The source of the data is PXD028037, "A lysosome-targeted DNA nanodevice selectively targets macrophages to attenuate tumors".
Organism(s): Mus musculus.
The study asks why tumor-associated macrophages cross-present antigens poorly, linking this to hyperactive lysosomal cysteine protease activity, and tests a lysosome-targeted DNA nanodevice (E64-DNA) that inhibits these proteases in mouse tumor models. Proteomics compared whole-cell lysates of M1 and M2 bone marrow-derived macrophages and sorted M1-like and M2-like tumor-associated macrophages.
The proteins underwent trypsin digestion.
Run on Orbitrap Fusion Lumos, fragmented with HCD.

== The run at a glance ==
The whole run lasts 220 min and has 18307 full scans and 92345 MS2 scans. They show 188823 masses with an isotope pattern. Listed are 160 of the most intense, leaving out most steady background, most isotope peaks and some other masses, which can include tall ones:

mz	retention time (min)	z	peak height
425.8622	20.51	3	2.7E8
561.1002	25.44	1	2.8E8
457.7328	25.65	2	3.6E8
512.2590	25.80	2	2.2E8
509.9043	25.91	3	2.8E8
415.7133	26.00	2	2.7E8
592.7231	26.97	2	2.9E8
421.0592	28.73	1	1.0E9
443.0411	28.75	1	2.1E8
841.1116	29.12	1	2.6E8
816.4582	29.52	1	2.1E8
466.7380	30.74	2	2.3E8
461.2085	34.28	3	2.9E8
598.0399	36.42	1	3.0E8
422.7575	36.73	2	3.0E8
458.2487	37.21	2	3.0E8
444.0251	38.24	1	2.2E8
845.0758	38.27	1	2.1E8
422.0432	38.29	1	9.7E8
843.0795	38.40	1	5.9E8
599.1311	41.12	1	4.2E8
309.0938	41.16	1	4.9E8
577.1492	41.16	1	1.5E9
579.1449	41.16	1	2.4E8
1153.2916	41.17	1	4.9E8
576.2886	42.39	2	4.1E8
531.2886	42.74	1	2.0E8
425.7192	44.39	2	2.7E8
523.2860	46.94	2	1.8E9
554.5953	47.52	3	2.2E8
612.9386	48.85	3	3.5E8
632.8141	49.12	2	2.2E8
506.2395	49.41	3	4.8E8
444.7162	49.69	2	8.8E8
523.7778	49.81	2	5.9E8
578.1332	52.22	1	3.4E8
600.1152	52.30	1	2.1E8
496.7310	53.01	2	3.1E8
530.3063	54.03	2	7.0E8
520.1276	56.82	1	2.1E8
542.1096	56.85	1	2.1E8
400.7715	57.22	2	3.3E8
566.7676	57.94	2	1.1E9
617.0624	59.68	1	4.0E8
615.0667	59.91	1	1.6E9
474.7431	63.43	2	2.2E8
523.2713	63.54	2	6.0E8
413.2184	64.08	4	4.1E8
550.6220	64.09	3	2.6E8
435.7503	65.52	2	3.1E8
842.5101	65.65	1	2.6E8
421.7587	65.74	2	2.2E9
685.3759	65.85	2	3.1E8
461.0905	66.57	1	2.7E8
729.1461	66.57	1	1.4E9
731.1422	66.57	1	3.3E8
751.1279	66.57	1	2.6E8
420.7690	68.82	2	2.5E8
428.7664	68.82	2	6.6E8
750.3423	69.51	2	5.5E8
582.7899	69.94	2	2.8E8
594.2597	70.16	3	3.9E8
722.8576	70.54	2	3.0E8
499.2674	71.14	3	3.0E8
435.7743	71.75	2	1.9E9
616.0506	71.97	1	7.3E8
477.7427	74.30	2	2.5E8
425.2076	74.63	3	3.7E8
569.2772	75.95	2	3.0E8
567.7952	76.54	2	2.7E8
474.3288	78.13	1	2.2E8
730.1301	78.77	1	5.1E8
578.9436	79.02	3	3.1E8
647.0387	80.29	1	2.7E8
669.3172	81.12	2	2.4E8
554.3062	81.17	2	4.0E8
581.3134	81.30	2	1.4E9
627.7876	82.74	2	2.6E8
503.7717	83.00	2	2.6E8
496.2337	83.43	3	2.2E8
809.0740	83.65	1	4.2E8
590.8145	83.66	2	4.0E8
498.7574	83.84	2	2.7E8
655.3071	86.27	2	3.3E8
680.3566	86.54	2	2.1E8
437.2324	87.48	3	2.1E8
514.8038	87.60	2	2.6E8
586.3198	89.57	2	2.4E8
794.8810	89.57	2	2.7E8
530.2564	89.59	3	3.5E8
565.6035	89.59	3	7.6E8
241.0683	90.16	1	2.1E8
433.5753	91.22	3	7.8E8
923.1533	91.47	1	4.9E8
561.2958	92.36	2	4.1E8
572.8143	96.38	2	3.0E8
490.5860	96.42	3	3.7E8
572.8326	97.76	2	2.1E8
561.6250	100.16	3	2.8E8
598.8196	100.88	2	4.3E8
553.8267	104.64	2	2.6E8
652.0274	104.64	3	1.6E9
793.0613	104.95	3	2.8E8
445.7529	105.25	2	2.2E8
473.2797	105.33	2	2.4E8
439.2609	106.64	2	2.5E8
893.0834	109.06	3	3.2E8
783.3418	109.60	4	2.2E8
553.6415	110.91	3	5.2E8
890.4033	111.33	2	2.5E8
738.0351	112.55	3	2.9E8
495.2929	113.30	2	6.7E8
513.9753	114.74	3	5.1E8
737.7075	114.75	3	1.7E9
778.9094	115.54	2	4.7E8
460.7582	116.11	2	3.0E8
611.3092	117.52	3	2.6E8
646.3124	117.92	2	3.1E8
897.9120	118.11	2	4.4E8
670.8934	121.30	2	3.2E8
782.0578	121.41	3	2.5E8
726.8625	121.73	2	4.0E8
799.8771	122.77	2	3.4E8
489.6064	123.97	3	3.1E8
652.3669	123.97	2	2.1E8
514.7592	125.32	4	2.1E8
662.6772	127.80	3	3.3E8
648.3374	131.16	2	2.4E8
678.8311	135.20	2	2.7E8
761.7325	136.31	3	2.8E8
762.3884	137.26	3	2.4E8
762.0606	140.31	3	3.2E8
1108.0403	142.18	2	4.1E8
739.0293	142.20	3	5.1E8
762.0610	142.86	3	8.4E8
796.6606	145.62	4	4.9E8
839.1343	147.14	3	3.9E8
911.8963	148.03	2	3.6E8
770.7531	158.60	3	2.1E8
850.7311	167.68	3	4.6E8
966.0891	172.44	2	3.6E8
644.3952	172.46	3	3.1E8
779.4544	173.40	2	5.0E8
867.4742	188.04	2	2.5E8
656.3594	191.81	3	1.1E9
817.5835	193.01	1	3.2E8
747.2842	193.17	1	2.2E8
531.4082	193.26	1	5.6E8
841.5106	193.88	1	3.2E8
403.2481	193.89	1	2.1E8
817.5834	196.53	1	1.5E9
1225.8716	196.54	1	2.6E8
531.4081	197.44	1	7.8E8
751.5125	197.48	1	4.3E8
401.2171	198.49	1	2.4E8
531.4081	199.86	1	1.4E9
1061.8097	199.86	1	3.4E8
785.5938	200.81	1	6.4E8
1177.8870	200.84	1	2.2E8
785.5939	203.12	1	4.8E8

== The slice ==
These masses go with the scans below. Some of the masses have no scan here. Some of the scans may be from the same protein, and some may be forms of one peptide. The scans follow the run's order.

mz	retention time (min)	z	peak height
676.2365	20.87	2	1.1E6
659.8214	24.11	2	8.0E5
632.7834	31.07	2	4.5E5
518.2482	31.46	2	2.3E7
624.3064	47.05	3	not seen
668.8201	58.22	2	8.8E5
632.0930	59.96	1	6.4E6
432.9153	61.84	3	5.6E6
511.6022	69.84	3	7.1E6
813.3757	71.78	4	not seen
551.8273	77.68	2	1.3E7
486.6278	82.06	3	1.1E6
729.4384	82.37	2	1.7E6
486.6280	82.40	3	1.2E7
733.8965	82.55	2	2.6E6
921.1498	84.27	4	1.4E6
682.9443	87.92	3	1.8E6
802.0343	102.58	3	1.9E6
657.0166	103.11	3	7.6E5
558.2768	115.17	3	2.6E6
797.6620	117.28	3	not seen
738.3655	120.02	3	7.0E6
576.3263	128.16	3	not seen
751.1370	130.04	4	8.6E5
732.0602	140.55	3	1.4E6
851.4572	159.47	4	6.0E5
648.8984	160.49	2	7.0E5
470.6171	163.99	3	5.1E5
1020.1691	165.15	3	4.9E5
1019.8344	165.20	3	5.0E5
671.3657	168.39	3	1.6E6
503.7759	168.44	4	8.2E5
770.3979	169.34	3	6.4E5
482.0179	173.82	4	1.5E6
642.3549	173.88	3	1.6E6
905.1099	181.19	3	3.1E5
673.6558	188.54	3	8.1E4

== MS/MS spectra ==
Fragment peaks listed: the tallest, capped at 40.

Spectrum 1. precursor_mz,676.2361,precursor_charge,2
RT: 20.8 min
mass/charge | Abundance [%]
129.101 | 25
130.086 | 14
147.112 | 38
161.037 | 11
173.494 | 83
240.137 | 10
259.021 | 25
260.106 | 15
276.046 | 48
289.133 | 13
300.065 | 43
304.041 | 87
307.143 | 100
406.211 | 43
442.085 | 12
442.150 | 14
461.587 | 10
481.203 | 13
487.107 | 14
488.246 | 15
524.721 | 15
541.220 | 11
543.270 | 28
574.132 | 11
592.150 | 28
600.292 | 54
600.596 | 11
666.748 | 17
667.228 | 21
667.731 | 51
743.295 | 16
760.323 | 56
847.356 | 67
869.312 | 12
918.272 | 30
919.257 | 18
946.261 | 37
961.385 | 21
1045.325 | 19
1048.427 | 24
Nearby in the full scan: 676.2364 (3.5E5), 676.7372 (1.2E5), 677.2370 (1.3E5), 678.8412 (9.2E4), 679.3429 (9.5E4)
Likeliest peptide: unknown

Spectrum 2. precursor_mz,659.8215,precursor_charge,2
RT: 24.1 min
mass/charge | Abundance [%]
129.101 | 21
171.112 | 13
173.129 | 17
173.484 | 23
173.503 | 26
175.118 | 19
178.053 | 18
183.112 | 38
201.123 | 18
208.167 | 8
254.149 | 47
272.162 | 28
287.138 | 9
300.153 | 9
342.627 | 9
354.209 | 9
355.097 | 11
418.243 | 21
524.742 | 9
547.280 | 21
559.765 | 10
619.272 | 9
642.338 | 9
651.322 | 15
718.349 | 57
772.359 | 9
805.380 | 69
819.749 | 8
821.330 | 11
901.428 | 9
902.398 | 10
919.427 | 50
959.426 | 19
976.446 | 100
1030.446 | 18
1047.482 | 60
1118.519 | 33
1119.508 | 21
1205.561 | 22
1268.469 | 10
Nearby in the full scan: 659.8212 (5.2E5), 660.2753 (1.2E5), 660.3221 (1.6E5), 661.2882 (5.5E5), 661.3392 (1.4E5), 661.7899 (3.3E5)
Likeliest peptide: ISAAGNSGNESGVR
Chance of being right: 99%
Protein: Interferon-induced helicase C domain-containing protein 1 (Ifih1, Q8R5F7)
Peaks accounted for:
175.118: y1
418.243: y4
547.280: y5
718.349: y7
805.380: y8
919.427: y9
976.446: y10
1047.482: y11
1118.519: y12
559.765: y12++
1205.561: y13
201.123: b2
272.162: b3
772.359: b9
902.398: y9-NH3
959.426: y10-NH3
1030.446: y11-NH3
183.112: b2-H2O
254.149: b3-H2O
173.129: a2
287.138: SAAG internal

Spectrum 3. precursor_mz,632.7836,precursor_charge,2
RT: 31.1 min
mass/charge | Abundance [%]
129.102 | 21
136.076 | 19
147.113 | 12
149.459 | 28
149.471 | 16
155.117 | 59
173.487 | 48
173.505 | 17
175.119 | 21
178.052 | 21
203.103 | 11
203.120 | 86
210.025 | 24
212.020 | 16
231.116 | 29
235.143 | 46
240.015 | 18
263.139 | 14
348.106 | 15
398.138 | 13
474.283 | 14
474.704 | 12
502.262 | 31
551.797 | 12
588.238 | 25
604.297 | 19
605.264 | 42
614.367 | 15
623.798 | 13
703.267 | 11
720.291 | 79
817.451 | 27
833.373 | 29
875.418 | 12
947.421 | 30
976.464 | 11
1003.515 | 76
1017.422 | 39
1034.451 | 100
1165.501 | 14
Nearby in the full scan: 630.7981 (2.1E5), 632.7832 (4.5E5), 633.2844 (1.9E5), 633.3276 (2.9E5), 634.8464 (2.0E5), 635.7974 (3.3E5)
Likeliest peptide: VMSNLDSNRDN
Chance of being right: 99%
Protein: Protein S100-A4 (S100a4, P07091)
Peaks accounted for:
605.264: y5
720.291: y6
833.373: y7
947.421: y8
1034.451: y9
1165.501: y10
231.116: b2
588.238: y5-NH3
703.267: y6-NH3
1017.422: y9-NH3
203.120: a2

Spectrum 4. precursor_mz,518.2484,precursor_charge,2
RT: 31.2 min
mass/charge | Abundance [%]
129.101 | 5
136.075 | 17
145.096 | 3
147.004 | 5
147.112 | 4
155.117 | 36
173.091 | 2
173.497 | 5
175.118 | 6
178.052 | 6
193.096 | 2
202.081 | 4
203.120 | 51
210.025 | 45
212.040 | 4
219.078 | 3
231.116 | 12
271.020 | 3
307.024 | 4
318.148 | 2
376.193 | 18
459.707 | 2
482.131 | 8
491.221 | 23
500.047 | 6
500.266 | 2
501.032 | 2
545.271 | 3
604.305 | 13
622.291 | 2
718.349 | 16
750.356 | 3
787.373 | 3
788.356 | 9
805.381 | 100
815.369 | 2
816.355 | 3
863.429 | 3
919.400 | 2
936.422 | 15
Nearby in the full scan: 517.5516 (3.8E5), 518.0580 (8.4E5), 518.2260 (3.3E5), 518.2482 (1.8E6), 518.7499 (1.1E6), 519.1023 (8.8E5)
Compared with scan 3, this peptide measures about 229.07 Da lighter. Recurring here: scan 3's b2. Shifted by that mass: scan 3's y5 to 376.193 (y3 here), y6 to 491.221 (y4 here), y7 to 604.305 (y5 here), y8 to 718.349 (y6 here), y9 to 805.381 (y7 here).
Likeliest peptide: VMSNLDSNR
Chance of being right: 99%
Protein: Protein S100-A4 (S100a4, P07091)
Peaks accounted for:
175.118: y1
376.193: y3
491.221: y4
604.305: y5
718.349: y6
805.381: y7
936.422: y8
231.116: b2
318.148: b3
545.271: b5
787.373: y7-H2O
788.356: y7-NH3
919.400: y8-NH3
459.707: y8-H2O++
203.120: a2
202.081: SN internal
219.078: MS internal

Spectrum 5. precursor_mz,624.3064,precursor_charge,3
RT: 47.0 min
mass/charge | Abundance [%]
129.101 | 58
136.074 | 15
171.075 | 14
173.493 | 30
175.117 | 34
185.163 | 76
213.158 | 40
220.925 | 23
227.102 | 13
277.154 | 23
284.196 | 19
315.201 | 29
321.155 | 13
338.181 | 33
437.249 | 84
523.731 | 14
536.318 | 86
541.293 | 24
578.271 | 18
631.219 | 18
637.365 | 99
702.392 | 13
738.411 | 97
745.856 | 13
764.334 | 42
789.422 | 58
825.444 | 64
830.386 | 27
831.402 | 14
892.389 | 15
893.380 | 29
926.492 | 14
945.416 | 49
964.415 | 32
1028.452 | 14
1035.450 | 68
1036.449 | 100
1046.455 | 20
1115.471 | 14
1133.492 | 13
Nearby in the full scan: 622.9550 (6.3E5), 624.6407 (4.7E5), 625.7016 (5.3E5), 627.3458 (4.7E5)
Likeliest peptide: KVSPESSDDTSTTVVYR
Chance of being right: 99%
Protein: Isoform 2 of Glutaminase kidney isoform, mitochondrial (Gls, D3Z7P3-2)
Peaks accounted for:
175.117: y1
338.181: y2
437.249: y3
536.318: y4
637.365: y5
738.411: y6
825.444: y7
926.492: y8
315.201: b3
541.293: b5
830.386: b8
945.416: b9
1046.455: b10
523.731: b10++
1133.492: b11
321.155: y2-NH3
1028.452: b10-H2O
1115.471: b11-H2O
227.102: PE internal
631.219: PESSDD internal
136.074: Y immonium

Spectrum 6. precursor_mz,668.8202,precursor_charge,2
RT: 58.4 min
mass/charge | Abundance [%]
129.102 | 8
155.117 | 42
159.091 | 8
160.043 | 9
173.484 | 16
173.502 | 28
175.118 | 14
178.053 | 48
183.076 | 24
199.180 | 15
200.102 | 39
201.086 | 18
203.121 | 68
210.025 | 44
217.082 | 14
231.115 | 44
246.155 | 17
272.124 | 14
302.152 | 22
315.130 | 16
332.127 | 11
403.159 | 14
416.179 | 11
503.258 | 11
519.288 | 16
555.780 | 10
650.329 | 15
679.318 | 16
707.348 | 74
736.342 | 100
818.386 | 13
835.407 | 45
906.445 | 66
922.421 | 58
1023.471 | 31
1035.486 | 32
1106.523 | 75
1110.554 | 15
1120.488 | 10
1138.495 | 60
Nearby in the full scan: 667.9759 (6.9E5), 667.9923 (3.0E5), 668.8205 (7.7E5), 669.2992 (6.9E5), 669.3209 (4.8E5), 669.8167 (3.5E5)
Likeliest peptide: VMAEAQGFQEAR
Chance of being right: 99%
Protein: Tumor necrosis factor receptor superfamily member 1B (Tnfrsf1b, P25119)
Peaks accounted for:
175.118: y1
246.155: y2
503.258: y4
650.329: y5
707.348: y6
835.407: y7
906.445: y8
1035.486: y9
1106.523: y10
231.115: b2
302.152: b3
818.386: y7-NH3
203.121: a2
183.076: AE-H2O internal
200.102: AQ internal
201.086: AE internal
272.124: AEA internal
332.127: MAE internal

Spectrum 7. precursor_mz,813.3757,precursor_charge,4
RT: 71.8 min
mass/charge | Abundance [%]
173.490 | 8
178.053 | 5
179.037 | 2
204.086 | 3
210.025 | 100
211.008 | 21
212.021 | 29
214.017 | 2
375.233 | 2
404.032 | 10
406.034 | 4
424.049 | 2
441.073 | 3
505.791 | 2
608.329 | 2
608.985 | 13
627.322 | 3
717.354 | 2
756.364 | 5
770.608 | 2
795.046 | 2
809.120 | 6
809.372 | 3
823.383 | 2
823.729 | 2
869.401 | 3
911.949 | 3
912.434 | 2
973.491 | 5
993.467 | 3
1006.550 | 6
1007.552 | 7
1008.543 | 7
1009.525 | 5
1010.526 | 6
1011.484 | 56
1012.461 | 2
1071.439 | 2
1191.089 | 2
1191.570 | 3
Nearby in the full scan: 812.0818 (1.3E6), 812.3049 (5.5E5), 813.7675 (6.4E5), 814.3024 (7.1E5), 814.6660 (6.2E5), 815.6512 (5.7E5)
Likeliest peptide: GNMVDQHSPEEGTRPHFITC(+57.02)TVEHDSIR picked at isotope +1
Chance of being right: 55%
Protein: Selenocysteine lyase (Scly, Q9JLI6), if the peptide is right
Peaks accounted for:
375.233: y3
627.322: y5
756.364: y6
1191.089: y20++
823.383: y21+++
809.372: b15-H2O++

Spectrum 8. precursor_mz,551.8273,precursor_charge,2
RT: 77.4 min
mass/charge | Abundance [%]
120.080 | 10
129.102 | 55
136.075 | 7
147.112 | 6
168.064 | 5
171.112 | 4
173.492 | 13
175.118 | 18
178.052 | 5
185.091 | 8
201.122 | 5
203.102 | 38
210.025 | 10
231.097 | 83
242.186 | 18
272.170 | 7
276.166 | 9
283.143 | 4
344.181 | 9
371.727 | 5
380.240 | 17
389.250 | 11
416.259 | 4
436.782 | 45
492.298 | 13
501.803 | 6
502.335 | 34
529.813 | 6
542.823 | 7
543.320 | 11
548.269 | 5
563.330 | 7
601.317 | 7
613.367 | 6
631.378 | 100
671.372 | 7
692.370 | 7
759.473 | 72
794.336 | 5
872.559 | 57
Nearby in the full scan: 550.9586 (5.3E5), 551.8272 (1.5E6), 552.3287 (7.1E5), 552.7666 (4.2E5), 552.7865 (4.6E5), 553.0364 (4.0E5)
Likeliest peptide: TELKELLTR
Chance of being right: 99%
Protein: Protein S100-A4 (S100a4, P07091)
Peaks accounted for:
175.118: y1
276.166: y2
389.250: y3
502.335: y4
631.378: y5
759.473: y6
380.240: y6++
872.559: y7
436.782: y7++
231.097: b2
344.181: b3
601.317: b5
613.367: y5-H2O
371.727: y6-NH3++
492.298: y8-H2O++
203.102: a2
542.823: prec-H2O++
242.186: LK internal

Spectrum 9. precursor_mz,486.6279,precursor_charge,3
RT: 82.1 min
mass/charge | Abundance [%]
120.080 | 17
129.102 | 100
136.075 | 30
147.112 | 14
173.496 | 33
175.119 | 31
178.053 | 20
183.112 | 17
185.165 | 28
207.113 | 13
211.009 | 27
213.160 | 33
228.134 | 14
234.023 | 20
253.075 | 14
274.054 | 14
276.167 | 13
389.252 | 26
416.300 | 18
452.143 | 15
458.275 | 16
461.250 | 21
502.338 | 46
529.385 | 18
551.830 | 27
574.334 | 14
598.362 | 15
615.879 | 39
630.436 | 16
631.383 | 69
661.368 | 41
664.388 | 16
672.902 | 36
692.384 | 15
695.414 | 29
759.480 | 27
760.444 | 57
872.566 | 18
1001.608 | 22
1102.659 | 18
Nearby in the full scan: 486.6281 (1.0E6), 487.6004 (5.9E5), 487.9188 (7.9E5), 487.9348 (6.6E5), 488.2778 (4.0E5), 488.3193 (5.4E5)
Compared with scan 8, this peptide measures about 355.22 Da heavier. The peaks in common include that scan's y1, y2, y3, y4, y5, y6 and y7.
Likeliest peptide: LNKTELKELLTR
Chance of being right: 99%
Protein: Protein S100-A4 (S100a4, P07091)
Peaks accounted for:
175.119: y1
276.167: y2
389.252: y3
502.338: y4
631.383: y5
759.480: y6
872.566: y7
1001.608: y8
1102.659: y9
551.830: y9++
615.879: y10++
672.902: y11++
228.134: b2
664.388: y11-NH3++

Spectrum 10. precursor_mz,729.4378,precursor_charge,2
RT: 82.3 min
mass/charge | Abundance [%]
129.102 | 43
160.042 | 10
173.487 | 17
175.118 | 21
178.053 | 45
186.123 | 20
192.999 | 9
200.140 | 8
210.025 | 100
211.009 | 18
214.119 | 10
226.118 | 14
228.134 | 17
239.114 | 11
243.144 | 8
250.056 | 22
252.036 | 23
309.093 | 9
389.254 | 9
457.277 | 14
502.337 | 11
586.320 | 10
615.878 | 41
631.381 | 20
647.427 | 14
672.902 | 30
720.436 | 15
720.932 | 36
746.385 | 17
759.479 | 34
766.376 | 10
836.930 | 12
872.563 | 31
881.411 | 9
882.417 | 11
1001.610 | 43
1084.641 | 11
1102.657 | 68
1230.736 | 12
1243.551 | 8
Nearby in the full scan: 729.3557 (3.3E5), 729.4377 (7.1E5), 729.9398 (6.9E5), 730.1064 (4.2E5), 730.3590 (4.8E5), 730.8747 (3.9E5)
Same neutral mass as scan 9, at another charge and at about the same time. The peaks in common include that scan's y4, y5, y6, y7, y8, y9, y10++ and y11++.
Likeliest peptide: LNKTELKELLTR
Chance of being right: 99%
Protein: Protein S100-A4 (S100a4, P07091)
Peaks accounted for:
175.118: y1
389.254: y3
502.337: y4
631.381: y5
759.479: y6
872.563: y7
1001.610: y8
1102.657: y9
1230.736: y10
615.878: y10++
672.902: y11++
228.134: b2
457.277: b4
586.320: b5
1084.641: y9-H2O
200.140: a2
720.436: prec-H2O++
720.932: prec-NH3++

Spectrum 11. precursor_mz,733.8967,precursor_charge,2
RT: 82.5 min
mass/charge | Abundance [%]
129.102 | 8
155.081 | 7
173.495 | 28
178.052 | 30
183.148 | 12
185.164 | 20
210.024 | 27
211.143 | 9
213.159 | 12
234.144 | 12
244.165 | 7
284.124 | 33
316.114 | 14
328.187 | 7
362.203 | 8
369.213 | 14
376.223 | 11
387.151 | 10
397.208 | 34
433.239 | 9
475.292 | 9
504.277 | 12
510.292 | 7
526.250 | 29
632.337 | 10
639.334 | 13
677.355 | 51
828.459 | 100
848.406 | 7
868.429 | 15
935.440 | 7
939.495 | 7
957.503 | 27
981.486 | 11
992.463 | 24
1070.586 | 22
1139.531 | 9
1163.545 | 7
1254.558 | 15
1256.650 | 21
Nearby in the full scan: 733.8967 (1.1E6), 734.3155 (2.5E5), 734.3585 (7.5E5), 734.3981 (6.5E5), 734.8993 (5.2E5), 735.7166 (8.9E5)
Likeliest peptide: LPGELEPVQAAQSK
Chance of being right: 99%
Protein: Eukaryotic translation initiation factor 3 subunit G (Eif3g, Q9Z1D1)
Peaks accounted for:
234.144: y2
362.203: y3
433.239: y4
504.277: y5
632.337: y6
828.459: y8
957.503: y9
1070.586: y10
1256.650: y12
677.355: y13++
211.143: b2
397.208: b4
510.292: b5
639.334: b6
129.102: y1-H2O
939.495: y9-H2O
183.148: a2
369.213: a4
155.081: PG internal
284.124: PGE internal
526.250: PGELE internal

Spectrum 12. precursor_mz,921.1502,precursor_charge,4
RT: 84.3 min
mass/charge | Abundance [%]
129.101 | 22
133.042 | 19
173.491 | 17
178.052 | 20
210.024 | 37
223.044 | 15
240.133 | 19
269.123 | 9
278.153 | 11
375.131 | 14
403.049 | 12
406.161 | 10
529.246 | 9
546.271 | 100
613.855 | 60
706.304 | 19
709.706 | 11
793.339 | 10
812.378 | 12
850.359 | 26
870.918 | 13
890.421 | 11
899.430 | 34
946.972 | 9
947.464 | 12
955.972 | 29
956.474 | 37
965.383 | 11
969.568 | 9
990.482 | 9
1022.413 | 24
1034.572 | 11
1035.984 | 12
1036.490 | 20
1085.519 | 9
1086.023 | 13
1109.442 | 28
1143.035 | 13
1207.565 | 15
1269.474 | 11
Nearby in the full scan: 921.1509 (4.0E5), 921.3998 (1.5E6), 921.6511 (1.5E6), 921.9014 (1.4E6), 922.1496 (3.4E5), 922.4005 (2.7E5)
Likeliest peptide: EFEKPGAC(+57.02)PKPSPESVGIC(+57.02)VDQC(+57.02)SGDGSC(+57.02)PGNMK
Chance of being right: 90%
Protein: Activated macrophage/microglia WAP domain protein (Wfdc17, Q5SSJ1)
Peaks accounted for:
278.153: y2
546.271: y5
706.304: y6
793.339: y7
850.359: y8
965.383: y9
1022.413: y10
1109.442: y11
1269.474: y12
406.161: b3
870.918: b16++
899.430: b17++
955.972: b18++
1035.984: b19++
1085.519: b20++
1143.035: b21++
129.101: y1-H2O
529.246: y5-NH3
812.378: b15-H2O++
890.421: b17-H2O++
946.972: b18-H2O++
947.464: b18-NH3++
269.123: PGN internal
375.131: C(+57.02)VD internal
133.042: C(cam) immonium
956.474: b18++ 13C
1036.490: b19++ 13C
1086.023: b20++ 13C

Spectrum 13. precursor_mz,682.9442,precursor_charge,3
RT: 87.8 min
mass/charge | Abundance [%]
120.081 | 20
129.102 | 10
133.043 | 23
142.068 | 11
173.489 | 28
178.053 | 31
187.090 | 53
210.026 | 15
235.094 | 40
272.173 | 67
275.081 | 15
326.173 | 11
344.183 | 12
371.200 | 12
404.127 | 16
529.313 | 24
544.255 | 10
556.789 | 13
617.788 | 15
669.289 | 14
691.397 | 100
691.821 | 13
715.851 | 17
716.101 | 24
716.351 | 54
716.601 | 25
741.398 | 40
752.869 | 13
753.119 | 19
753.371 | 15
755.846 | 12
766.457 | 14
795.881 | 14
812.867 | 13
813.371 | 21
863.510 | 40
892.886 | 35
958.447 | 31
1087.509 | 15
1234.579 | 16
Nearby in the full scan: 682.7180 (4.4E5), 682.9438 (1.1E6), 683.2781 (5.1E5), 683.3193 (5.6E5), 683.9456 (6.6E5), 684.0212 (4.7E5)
Likeliest peptide: MMC(+57.02)NEFFEGC(+57.02)PDKEPR
Chance of being right: 99%
Protein: Protein S100-A4 (S100a4, P07091)
Peaks accounted for:
272.173: y2
529.313: y4
741.398: y6
371.200: y6++
958.447: y8
1087.509: y9
544.255: y9++
1234.579: y10
617.788: y10++
755.846: y12++
812.867: y13++
892.886: y14++
235.094: a2
404.127: C(+57.02)NE internal
120.081: F immonium
813.371: y13++ 13C

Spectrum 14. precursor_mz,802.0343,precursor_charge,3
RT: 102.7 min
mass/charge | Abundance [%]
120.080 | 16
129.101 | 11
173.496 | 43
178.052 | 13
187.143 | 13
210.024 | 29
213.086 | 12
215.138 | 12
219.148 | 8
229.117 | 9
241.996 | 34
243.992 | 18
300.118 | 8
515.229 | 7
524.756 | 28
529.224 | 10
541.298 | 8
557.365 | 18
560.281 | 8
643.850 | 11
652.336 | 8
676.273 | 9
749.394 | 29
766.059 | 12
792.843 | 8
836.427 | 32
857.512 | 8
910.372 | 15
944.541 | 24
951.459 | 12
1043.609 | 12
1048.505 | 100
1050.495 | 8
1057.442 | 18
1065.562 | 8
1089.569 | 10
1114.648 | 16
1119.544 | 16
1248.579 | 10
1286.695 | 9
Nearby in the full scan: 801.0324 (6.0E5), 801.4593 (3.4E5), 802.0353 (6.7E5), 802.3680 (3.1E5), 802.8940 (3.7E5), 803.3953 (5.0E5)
Likeliest peptide: SC(+57.02)DKGQSFFVEAPDSPATAAYR
Chance of being right: 90%
Protein: Cytosolic Fe-S cluster assembly factor NUBP1 (Nubp1, Q9R060)
Peaks accounted for:
652.336: y6
749.394: y7
836.427: y8
951.459: y9
1048.505: y10
524.756: y10++
1119.544: y11
1248.579: y12
676.273: b6
910.372: b8
1057.442: b9
529.224: b9++
213.086: PD internal
229.117: VE internal
300.118: PDS internal
120.080: F immonium
Probably co-isolated: TLTTAAVSTAQPILSK, 2+, precursor 801.46. Ions: b2 215.138, y5 557.365, y8 857.512, y9 944.541, y10 1043.609, y11 1114.648

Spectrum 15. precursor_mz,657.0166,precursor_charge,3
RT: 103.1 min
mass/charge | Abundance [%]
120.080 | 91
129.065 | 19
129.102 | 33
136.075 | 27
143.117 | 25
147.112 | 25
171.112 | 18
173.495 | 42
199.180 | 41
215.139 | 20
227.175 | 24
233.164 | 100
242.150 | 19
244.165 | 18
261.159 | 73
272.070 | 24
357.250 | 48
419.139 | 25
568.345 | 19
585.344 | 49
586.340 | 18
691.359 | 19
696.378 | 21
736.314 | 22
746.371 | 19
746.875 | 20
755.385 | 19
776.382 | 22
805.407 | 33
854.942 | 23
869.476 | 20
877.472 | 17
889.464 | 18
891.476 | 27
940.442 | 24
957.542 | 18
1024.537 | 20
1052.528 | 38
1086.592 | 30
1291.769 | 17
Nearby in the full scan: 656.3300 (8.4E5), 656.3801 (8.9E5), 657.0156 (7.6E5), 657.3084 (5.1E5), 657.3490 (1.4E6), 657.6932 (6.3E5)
Likeliest peptide: FLVTQGASIYIENKEEK
Chance of being right: 90%
Protein: 26S proteasome non-ATPase regulatory subunit 10 (Psmd10, Q9Z2X2)
Peaks accounted for:
147.112: y1
776.382: y6
889.464: y7
1052.528: y8
805.407: y14++
854.942: y15++
261.159: b2
129.102: y1-H2O
746.371: y13-NH3++
233.164: a2
120.080: F immonium
136.075: Y immonium
746.875: y13-NH3++ 13C

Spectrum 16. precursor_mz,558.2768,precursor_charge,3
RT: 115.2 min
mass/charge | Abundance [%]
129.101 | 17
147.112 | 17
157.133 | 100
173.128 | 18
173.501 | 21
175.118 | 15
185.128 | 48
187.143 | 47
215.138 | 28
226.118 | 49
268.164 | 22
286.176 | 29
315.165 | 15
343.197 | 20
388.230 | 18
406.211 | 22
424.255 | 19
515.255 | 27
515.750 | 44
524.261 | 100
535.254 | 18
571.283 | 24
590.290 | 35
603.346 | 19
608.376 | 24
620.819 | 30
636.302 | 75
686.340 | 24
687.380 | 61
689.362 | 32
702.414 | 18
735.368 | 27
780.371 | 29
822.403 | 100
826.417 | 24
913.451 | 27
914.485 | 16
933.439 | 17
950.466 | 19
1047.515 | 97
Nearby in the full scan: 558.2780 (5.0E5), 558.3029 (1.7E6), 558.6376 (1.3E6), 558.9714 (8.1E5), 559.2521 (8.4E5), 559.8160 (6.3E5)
Likeliest peptide: LGMMVDLSHVSDAAAR
Chance of being right: 99%
Protein: Dipeptidase 2 (Dpep2, Q8C255)
Peaks accounted for:
175.118: y1
388.230: y4
590.290: y6
689.362: y7
826.417: y8
913.451: y9
571.283: y11++
620.819: y12++
686.340: y13++
780.371: y15++
Probably co-isolated: AITIAGVPQSVTEC(+57.02)VK, 3+, precursor 558.30. Ions: y1 147.112, b2 185.128, b3 286.176, y3 406.211, y4 535.254, y5 636.302, y6 735.368, y7 822.403, y8 950.466, y9 1047.515

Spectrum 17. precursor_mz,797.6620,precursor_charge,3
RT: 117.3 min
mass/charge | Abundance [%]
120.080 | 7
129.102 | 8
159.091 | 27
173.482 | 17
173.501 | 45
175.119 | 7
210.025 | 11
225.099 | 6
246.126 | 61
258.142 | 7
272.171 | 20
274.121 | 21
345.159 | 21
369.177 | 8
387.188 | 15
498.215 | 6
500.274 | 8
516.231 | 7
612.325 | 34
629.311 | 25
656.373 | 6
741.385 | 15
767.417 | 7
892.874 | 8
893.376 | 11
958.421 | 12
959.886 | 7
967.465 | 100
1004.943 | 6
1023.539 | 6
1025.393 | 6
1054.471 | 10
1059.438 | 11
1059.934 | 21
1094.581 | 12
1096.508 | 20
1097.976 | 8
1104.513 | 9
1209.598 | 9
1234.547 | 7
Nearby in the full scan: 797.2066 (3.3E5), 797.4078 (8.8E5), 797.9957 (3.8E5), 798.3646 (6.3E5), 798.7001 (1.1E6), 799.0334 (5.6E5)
Against scan 13, the neutral mass is about 344.15 Da heavier. Shared peaks include scan 13's y2, y6 and y14++.
Likeliest peptide: C(+57.02)IAMMC(+57.02)NEFFEGC(+57.02)PDKEPR
Chance of being right: 90%
Protein: Protein S100-A4 (S100a4, P07091)
Peaks accounted for:
175.119: y1
272.171: y2
741.385: y6
1234.547: y10
892.874: y14++
1059.438: y17++
274.121: b2
345.159: b3
246.126: a2
120.080: F immonium
893.376: y14++ 13C
1059.934: y17++ 13C

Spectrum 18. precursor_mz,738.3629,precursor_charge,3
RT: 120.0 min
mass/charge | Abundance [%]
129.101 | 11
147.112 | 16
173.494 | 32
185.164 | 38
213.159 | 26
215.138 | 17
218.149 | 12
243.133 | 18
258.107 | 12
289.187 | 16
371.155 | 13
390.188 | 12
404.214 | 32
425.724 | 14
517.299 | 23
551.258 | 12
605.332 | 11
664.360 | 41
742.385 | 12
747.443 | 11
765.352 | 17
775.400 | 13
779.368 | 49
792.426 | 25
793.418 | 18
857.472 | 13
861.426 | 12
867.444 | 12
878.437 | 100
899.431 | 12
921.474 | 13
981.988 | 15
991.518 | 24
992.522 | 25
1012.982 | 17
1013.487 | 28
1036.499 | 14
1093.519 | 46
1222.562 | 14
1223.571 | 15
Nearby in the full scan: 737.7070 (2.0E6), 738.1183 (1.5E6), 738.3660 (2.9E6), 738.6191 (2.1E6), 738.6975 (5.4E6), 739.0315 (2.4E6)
Likeliest peptide: LGEHNIDVLEGGEQFIDAEK
Chance of being right: 90%
Protein: RIKEN cDNA 1810009J06 gene (1810009J06Rik, Q9CPN7)
Peaks accounted for:
147.112: y1
425.724: y7++
1036.499: y9
1093.519: y10
1222.562: y11
551.258: b5
779.368: b7
390.188: b7++
878.437: b8
991.518: b9
129.101: y1-H2O
1012.982: y18-H2O++
185.164: VL-CO internal
213.159: VL internal
215.138: LE-CO internal
243.133: LE internal
258.107: EQ internal
992.522: b9 13C
1013.487: y18-H2O++ 13C
1223.571: y11 13C

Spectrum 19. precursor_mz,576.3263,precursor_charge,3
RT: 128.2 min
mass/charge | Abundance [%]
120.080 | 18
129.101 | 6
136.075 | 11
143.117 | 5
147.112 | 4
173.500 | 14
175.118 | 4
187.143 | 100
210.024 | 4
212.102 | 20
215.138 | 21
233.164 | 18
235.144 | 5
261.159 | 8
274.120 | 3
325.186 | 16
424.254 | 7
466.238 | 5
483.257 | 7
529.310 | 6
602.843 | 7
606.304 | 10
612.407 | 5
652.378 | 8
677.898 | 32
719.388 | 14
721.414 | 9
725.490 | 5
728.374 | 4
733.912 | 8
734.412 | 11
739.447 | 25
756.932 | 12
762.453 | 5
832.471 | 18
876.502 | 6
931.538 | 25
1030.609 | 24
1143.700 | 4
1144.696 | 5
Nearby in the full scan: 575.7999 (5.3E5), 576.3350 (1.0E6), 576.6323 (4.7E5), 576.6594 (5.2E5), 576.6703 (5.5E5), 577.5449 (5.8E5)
Likeliest peptide: FLYVGGTLHPLPSGLR
Chance of being right: 90%
Protein: Protoporphyrinogen oxidase (Ppox, P51175)
Peaks accounted for:
175.118: y1
529.310: y5
739.447: y7
876.502: y8
602.843: y12++
652.378: y13++
733.912: y14++
261.159: b2
233.164: a2
120.080: F immonium
136.075: Y immonium
734.412: y14++ 13C
Probably co-isolated: TLASPNIVVILC(+57.02)GNKK, 3+, precursor 576.33. Ions: y1 147.112, b2 215.138, y5 606.304, y6 719.388, y7 832.471, y8 931.538, y9 1030.609

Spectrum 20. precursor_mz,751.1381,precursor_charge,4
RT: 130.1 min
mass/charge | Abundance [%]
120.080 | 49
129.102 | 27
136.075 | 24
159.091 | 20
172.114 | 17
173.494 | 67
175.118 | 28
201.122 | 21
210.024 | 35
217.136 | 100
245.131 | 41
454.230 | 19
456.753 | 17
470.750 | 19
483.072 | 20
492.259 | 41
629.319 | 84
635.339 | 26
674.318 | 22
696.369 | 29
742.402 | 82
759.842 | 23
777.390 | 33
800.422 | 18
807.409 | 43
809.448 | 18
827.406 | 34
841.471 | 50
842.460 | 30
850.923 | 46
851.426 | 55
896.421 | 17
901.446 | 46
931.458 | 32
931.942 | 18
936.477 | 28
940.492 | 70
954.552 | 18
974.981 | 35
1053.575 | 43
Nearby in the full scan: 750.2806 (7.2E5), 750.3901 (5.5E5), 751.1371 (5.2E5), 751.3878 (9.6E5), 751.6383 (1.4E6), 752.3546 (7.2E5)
Likeliest peptide: MIGGKPQDIIFTSGGTESNNLVIHSMVR
Chance of being right: 99%
Protein: Selenocysteine lyase (Scly, Q9JLI6)
Peaks accounted for:
175.118: y1
492.259: y4
629.319: y5
742.402: y6
841.471: y7
954.552: y8
635.339: y11++
807.409: y15++
850.923: y16++
901.446: y17++
974.981: y18++
245.131: b2
827.406: b8
940.492: b9
470.750: b9++
1053.575: b10
217.136: a2
454.230: PQDI internal
120.080: F immonium
851.426: y16++ 13C

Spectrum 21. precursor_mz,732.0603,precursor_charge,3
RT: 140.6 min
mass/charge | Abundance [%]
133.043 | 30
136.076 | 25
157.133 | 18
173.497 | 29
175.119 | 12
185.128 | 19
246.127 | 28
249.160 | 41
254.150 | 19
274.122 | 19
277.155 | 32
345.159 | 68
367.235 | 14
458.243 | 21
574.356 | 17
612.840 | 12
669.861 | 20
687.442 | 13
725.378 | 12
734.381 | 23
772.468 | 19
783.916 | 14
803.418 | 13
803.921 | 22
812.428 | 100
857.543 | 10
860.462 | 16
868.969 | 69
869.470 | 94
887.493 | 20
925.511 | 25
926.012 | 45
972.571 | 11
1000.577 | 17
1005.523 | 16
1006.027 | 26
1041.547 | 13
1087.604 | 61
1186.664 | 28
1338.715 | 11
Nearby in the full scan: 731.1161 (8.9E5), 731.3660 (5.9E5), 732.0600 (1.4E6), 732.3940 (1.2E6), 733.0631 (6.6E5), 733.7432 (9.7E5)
Likeliest peptide: LAC(+57.02)LIGVEGGHSLDNSLAVLR
Chance of being right: 99%
Protein: Dipeptidase 2 (Dpep2, Q8C255)
Peaks accounted for:
175.119: y1
772.468: y7
887.493: y8
1000.577: y9
1087.604: y10
612.840: y11++
1338.715: y13
669.861: y13++
734.381: y14++
783.916: y15++
812.428: y16++
868.969: y17++
925.511: y18++
1005.523: y19++
185.128: b2
345.159: b3
458.243: b4
725.378: y14-H2O++
803.418: y16-H2O++
860.462: y17-NH3++
157.133: a2
246.127: C(+57.02)L-CO internal
274.122: C(+57.02)L internal
133.043: C(cam) immonium
803.921: y16-H2O++ 13C
869.470: y17++ 13C
926.012: y18++ 13C
1006.027: y19++ 13C

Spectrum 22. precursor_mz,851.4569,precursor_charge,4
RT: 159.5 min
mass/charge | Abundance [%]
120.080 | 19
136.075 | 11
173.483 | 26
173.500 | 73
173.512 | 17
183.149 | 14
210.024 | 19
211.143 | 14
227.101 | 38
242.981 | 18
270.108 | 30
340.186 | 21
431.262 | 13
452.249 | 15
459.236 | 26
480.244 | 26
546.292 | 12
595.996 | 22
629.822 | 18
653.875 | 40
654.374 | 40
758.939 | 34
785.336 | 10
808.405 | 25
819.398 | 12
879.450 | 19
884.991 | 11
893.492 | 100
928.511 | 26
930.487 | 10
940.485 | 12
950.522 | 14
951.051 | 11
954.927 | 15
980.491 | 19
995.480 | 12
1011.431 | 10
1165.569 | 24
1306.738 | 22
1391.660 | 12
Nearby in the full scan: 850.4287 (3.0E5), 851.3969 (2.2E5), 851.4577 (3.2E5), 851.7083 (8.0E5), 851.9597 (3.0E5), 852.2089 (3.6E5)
Likeliest peptide: GIPLPTGDTSPEPELLPGDPLPPPKEVIN(+0.98)GNIK
Chance of being right: 60%
Protein: Eukaryotic translation initiation factor 3 subunit G (Eif3g, Q9Z1D1), if the peptide is right
Peaks accounted for:
431.262: y4
546.292: y5
1306.738: y12
653.875: y12++
758.939: y14++
893.492: y17++
595.996: y17+++
1165.569: b12
1391.660: b14
884.991: y17-NH3++
270.108: PGD internal
340.186: PEL internal
452.249: PPKE internal
480.244: PGDPL internal
654.374: y12++ 13C

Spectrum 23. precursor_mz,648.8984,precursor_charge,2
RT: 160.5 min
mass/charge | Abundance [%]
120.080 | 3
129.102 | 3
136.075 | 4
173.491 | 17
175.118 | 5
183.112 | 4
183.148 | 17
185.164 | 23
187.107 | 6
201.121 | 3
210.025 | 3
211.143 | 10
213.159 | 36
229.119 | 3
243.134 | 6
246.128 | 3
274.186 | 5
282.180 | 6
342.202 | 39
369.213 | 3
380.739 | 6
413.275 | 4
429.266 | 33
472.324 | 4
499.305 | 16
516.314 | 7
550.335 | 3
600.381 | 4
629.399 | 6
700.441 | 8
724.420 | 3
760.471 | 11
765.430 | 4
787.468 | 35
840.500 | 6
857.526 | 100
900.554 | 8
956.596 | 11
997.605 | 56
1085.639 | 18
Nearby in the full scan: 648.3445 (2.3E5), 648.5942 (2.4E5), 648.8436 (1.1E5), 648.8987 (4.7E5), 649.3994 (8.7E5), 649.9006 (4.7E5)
Likeliest peptide: VSIPLSAIIEVR
Chance of being right: 99%
Protein: SH2B adapter protein 2 (Sh2b2, Q9JID9)
Peaks accounted for:
175.118: y1
274.186: y2
516.314: y4
629.399: y5
700.441: y6
787.468: y7
900.554: y8
997.605: y9
499.305: y9++
187.107: b2
342.202: y6-NH3++
282.180: b3-H2O
369.213: PLSA internal
Probably co-isolated: VLEVPPIVYLR, 2+, precursor 649.40. Ions: b2 213.159, y4 550.335, y6 760.471, y7 857.526, y8 956.596, y9 1085.639

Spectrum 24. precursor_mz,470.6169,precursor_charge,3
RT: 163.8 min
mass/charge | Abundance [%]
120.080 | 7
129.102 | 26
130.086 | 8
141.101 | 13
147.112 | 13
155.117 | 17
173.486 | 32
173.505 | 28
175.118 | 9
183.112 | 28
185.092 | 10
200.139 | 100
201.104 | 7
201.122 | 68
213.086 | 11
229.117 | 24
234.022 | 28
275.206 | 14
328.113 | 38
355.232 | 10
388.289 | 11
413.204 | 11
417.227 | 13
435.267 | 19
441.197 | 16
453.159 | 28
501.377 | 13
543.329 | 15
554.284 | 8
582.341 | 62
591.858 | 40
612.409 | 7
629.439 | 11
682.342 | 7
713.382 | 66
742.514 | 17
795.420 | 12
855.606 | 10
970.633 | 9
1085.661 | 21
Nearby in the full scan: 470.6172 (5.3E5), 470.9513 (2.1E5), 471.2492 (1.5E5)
Likeliest peptide: NLPDDLLQLLKK
Chance of being right: 95%
Protein: Dipeptidase 2 (Dpep2, Q8C255) (or a close relative)
Peaks accounted for:
147.112: y1
275.206: y2
388.289: y3
501.377: y4
629.439: y5
742.514: y6
855.606: y7
970.633: y8
1085.661: y9
543.329: y9++
591.858: y10++
129.102: y1-H2O
130.086: y1-NH3
612.409: y5-NH3
200.139: a2
328.113: PDD internal
355.232: LLQ internal
441.197: LPDD internal
554.284: PDDLL internal
682.342: PDDLLQ internal

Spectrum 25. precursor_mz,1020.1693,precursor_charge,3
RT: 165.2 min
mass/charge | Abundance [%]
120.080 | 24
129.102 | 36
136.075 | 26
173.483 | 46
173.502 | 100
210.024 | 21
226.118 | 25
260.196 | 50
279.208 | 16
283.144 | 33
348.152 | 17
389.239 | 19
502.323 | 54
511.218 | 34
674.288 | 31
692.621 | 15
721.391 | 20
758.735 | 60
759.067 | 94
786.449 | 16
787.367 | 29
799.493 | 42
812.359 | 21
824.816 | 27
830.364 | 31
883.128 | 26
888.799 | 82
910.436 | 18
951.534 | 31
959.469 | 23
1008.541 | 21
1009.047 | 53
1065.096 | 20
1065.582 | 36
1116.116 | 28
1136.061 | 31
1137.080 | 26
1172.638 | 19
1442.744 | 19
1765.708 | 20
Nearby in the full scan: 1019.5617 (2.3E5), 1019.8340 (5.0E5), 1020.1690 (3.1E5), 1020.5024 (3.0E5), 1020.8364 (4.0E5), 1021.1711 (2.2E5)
Likeliest peptide: YFEAYLPQGTASSSNPSAC(+57.02)LNPTVLEKI picked at isotope +1
Chance of being right: 90%
Protein: 5-hydroxymethyl-dUMP N-hydrolase (Dnph1, Q80VJ3)
Peaks accounted for:
260.196: y2
389.239: y3
502.323: y4
799.493: y7
721.391: y13++
1136.061: y22++
511.218: b4
674.288: b5
787.367: b6
283.144: a2
120.080: F immonium
136.075: Y immonium

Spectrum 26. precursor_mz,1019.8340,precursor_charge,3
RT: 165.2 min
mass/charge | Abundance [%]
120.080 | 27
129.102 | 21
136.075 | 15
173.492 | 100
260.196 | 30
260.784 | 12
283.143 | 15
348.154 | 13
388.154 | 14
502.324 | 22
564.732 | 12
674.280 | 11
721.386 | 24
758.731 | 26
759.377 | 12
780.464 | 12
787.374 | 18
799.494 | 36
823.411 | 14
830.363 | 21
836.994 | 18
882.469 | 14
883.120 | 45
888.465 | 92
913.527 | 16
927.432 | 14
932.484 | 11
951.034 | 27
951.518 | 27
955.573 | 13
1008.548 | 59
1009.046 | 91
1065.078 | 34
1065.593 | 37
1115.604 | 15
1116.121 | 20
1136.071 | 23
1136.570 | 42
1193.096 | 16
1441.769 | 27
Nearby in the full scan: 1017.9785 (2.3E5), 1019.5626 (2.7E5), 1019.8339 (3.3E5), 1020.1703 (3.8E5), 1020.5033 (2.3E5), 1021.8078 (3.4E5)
Likeliest peptide: YFEAYLPQGTASSSNPSAC(+57.02)LNPTVLEKI
Chance of being right: 90%
Protein: 5-hydroxymethyl-dUMP N-hydrolase (Dnph1, Q80VJ3)
Peaks accounted for:
260.196: y2
502.324: y4
799.494: y7
913.527: y8
1441.769: y13
721.386: y13++
1136.071: y22++
674.280: b5
787.374: b6
283.143: a2
348.154: FEA internal
120.080: F immonium
136.075: Y immonium
1136.570: y22++ 13C

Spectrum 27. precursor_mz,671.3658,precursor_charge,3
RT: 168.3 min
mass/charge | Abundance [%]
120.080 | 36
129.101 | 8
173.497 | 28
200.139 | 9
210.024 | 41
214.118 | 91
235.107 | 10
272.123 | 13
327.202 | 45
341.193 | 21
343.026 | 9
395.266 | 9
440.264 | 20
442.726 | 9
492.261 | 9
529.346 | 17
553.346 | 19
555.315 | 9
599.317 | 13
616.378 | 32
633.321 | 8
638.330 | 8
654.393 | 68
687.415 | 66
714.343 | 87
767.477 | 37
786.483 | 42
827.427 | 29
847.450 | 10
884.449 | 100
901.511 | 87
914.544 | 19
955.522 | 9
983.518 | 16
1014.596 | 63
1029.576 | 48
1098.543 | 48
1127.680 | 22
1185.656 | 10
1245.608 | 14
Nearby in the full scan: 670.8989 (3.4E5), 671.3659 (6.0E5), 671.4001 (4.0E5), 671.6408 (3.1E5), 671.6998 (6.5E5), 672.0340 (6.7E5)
Likeliest peptide: RVDVEDLGVDFLTIVGHK
Chance of being right: 99%
Protein: Selenocysteine lyase (Scly, Q9JLI6)
Peaks accounted for:
341.193: y3
440.264: y4
553.346: y5
654.393: y6
767.477: y7
914.544: y8
1029.576: y9
1185.656: y11
599.317: b5
714.343: b6
827.427: b7
884.449: b8
442.726: b8++
983.518: b9
492.261: b9++
1098.543: b10
1245.608: b11
129.101: y1-H2O
120.080: b2-NH3++
955.522: a9
272.123: GVD internal

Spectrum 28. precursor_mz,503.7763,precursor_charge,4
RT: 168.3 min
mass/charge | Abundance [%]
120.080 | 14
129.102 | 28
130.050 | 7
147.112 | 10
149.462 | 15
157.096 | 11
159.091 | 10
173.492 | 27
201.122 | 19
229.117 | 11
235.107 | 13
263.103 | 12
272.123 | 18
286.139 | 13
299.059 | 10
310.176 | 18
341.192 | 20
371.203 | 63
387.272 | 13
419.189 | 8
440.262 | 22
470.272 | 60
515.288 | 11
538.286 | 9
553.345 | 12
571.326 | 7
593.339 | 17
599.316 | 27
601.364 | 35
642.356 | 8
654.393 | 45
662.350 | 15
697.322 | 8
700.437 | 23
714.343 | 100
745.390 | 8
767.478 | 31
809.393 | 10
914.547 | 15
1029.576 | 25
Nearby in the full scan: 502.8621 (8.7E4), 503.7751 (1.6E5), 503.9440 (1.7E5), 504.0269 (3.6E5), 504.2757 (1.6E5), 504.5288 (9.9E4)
Same neutral mass as scan 27, in a different charge state and at about the same time. Shared peaks include that scan's b6, y3, y4, y5, y6, y7, y8 and y9.
Likeliest peptide: RVDVEDLGVDFLTIVGHK
Chance of being right: 99%
Protein: Selenocysteine lyase (Scly, Q9JLI6)
Peaks accounted for:
147.112: y1
341.192: y3
440.262: y4
553.345: y5
654.393: y6
767.478: y7
914.547: y8
1029.576: y9
515.288: y9++
593.339: y11++
371.203: b3
470.272: b4
599.316: b5
714.343: b6
129.102: y1-H2O
120.080: b2-NH3++
697.322: b6-NH3
157.096: GV internal
201.122: VE-CO internal
229.117: VE internal
235.107: DF-CO internal
263.103: DF internal
272.123: GVD internal
286.139: DLG internal

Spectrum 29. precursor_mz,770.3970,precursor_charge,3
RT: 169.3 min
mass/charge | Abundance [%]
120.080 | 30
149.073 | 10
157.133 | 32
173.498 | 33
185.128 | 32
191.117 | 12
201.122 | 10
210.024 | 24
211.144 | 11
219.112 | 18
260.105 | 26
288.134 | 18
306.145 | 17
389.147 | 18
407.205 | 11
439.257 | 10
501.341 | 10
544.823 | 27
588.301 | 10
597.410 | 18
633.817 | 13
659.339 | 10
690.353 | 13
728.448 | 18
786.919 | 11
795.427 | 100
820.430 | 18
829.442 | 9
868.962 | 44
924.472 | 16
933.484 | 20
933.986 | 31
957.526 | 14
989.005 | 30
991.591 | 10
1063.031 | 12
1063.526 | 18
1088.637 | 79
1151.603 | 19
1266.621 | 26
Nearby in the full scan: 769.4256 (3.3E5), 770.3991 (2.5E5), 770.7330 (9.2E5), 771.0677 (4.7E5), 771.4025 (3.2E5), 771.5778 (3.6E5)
Likeliest peptide: ALMQEFPLIDGHNDMPLVLR
Chance of being right: 99%
Protein: Dipeptidase 2 (Dpep2, Q8C255)
Peaks accounted for:
597.410: y5
728.448: y6
957.526: y8
1151.603: y10
1266.621: y11
633.817: y11++
690.353: y12++
795.427: y14++
868.962: y15++
933.484: y16++
1063.031: y18++
185.128: b2
786.919: y14-NH3++
924.472: y16-H2O++
989.005: y17-NH3++
157.133: a2
211.144: PL internal
260.105: MQ internal
389.147: MQE internal
439.257: PLID internal
120.080: F immonium
933.986: y16++ 13C
1063.526: y18++ 13C

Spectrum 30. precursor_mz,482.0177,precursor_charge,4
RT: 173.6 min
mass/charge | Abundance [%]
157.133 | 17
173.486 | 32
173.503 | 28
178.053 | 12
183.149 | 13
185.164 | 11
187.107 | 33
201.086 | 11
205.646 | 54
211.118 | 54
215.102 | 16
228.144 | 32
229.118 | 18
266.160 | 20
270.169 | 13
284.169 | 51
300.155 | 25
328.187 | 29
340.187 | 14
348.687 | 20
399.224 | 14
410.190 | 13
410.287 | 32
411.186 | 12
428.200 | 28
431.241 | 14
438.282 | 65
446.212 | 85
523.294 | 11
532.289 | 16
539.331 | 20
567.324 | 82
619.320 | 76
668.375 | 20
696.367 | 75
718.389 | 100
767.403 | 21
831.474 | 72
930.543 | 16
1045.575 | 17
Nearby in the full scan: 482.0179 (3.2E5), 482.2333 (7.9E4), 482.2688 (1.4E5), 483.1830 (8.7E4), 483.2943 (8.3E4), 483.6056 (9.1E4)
Likeliest peptide: ARPLEEALDVIVSTFHK
Chance of being right: 99%
Protein: Protein S100-A4 (S100a4, P07091)
Peaks accounted for:
284.169: y2
431.241: y3
532.289: y4
619.320: y5
718.389: y6
831.474: y7
930.543: y8
1045.575: y9
523.294: y9++
228.144: b2
438.282: b4
567.324: b5
696.367: b6
348.687: b6++
767.403: b7
266.160: y2-H2O
211.118: b2-NH3
410.287: a4
539.331: a5
668.375: a6
187.107: VS internal
201.086: EA internal
215.102: DV internal
229.118: LD internal
300.155: ALD internal
328.187: LDV internal
340.187: PLE internal
399.224: ALDV internal

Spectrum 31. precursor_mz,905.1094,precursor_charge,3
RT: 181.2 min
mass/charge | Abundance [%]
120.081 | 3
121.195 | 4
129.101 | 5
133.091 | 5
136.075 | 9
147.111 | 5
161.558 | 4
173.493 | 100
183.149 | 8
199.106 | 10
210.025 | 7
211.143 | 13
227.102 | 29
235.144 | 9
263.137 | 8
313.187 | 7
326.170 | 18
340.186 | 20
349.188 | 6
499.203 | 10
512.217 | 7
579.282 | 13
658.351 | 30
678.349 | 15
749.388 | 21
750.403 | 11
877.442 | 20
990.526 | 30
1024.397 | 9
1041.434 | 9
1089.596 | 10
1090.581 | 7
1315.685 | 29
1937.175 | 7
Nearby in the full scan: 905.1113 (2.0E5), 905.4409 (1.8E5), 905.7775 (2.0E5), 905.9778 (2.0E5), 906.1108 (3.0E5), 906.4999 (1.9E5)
Likeliest peptide: VYMDYNATTPLEPEVIQAVTEAMK
Chance of being right: 90%
Protein: Selenocysteine lyase (Scly, Q9JLI6)
Peaks accounted for:
147.111: y1
349.188: y3
579.282: y5
678.349: y6
749.388: y7
877.442: y8
990.526: y9
1089.596: y10
1315.685: y12
658.351: y12++
263.137: b2
129.101: y1-H2O
1041.434: b9-H2O
235.144: a2
183.149: PL-CO internal
199.106: TP internal
211.143: PL internal
227.102: EP internal
313.187: IQA internal
326.170: PEV internal
340.186: PLE internal
136.075: Y immonium

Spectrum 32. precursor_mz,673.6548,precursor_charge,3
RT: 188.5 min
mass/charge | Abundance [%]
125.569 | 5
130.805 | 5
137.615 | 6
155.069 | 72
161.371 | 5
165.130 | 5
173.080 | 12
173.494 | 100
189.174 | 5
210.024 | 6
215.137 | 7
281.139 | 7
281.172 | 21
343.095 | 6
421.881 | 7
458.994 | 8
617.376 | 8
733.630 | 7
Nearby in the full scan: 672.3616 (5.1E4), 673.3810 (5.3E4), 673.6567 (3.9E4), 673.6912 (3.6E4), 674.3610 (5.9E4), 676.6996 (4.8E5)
Likeliest peptide: unknown

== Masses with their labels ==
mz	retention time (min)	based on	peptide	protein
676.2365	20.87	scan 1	not assigned	-
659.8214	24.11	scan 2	ISAAGNSGNESGVR	Ifih1
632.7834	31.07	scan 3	VMSNLDSNRDN	S100a4
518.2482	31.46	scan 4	VMSNLDSNR	S100a4
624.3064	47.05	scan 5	KVSPESSDDTSTTVVYR	Gls
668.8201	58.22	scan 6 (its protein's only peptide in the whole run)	VMAEAQGFQEAR	Tnfrsf1b (rests on one peptide)
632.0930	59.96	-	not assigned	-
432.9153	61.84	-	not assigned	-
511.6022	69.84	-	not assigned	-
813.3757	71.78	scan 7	GNMVDQHSPEEGTRPHFITC(+57.02)TVEHDSIR picked at isotope +1 (uncertain)	Scly, if the peptide is right
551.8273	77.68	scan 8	TELKELLTR	S100a4
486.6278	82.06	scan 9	LNKTELKELLTR	S100a4
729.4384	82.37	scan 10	LNKTELKELLTR	S100a4
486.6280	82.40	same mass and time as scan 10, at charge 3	LNKTELKELLTR	S100a4
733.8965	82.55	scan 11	LPGELEPVQAAQSK	Eif3g
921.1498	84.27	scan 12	EFEKPGAC(+57.02)PKPSPESVGIC(+57.02)VDQC(+57.02)SGDGSC(+57.02)PGNMK	Wfdc17
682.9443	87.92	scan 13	MMC(+57.02)NEFFEGC(+57.02)PDKEPR	S100a4
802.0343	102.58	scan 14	SC(+57.02)DKGQSFFVEAPDSPATAAYR	Nubp1
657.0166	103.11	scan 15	FLVTQGASIYIENKEEK	Psmd10
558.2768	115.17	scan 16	LGMMVDLSHVSDAAAR	Dpep2
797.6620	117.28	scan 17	C(+57.02)IAMMC(+57.02)NEFFEGC(+57.02)PDKEPR	S100a4
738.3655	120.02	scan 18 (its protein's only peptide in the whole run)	LGEHNIDVLEGGEQFIDAEK	RIKEN cDNA 1810009J06 gene (Q9CPN7) (rests on one peptide)
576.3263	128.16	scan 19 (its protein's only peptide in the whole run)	FLYVGGTLHPLPSGLR	Ppox (rests on one peptide)
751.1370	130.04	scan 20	MIGGKPQDIIFTSGGTESNNLVIHSMVR	Scly
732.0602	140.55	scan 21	LAC(+57.02)LIGVEGGHSLDNSLAVLR	Dpep2
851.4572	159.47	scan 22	GIPLPTGDTSPEPELLPGDPLPPPKEVIN(+0.98)GNIK (uncertain)	Eif3g, if the peptide is right
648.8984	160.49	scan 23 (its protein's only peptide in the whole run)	VSIPLSAIIEVR	Sh2b2 (rests on one peptide)
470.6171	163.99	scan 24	NLPDDLLQLLKK	Dpep2 (or a close relative)
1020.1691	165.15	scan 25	YFEAYLPQGTASSSNPSAC(+57.02)LNPTVLEKI picked at isotope +1	Dnph1
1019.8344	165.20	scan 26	YFEAYLPQGTASSSNPSAC(+57.02)LNPTVLEKI	Dnph1
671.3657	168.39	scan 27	RVDVEDLGVDFLTIVGHK	Scly
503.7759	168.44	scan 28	RVDVEDLGVDFLTIVGHK	Scly
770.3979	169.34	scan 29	ALMQEFPLIDGHNDMPLVLR	Dpep2
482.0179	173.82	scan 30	ARPLEEALDVIVSTFHK	S100a4
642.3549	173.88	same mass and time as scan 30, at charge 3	ARPLEEALDVIVSTFHK	S100a4
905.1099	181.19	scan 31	VYMDYNATTPLEPEVIQAVTEAMK	Scly
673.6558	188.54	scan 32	not assigned	-

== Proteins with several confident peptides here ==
- Scans 3, 4, 8, 9, 10, 13, 17 and 30: 7 peptides of Protein S100-A4 (S100a4, P07091). These scans cover residues 2-18, 29-40, 58-68 and 81-99 of its 101 residues.
- Scans 16, 21, 24 and 29: 4 peptides of Dipeptidase 2 (Dpep2, Q8C255). These scans cover residues 80-99, 183-203, 255-270 and 296-307 of its 478 residues. 1 of the peptides could also come from a close relative.
- Scans 20, 27, 28 and 31: 3 peptides of Selenocysteine lyase (Scly, Q9JLI6). These scans cover residues 20-43, 73-100 and 230-247 of its 432 residues. Scan 7 may belong here too.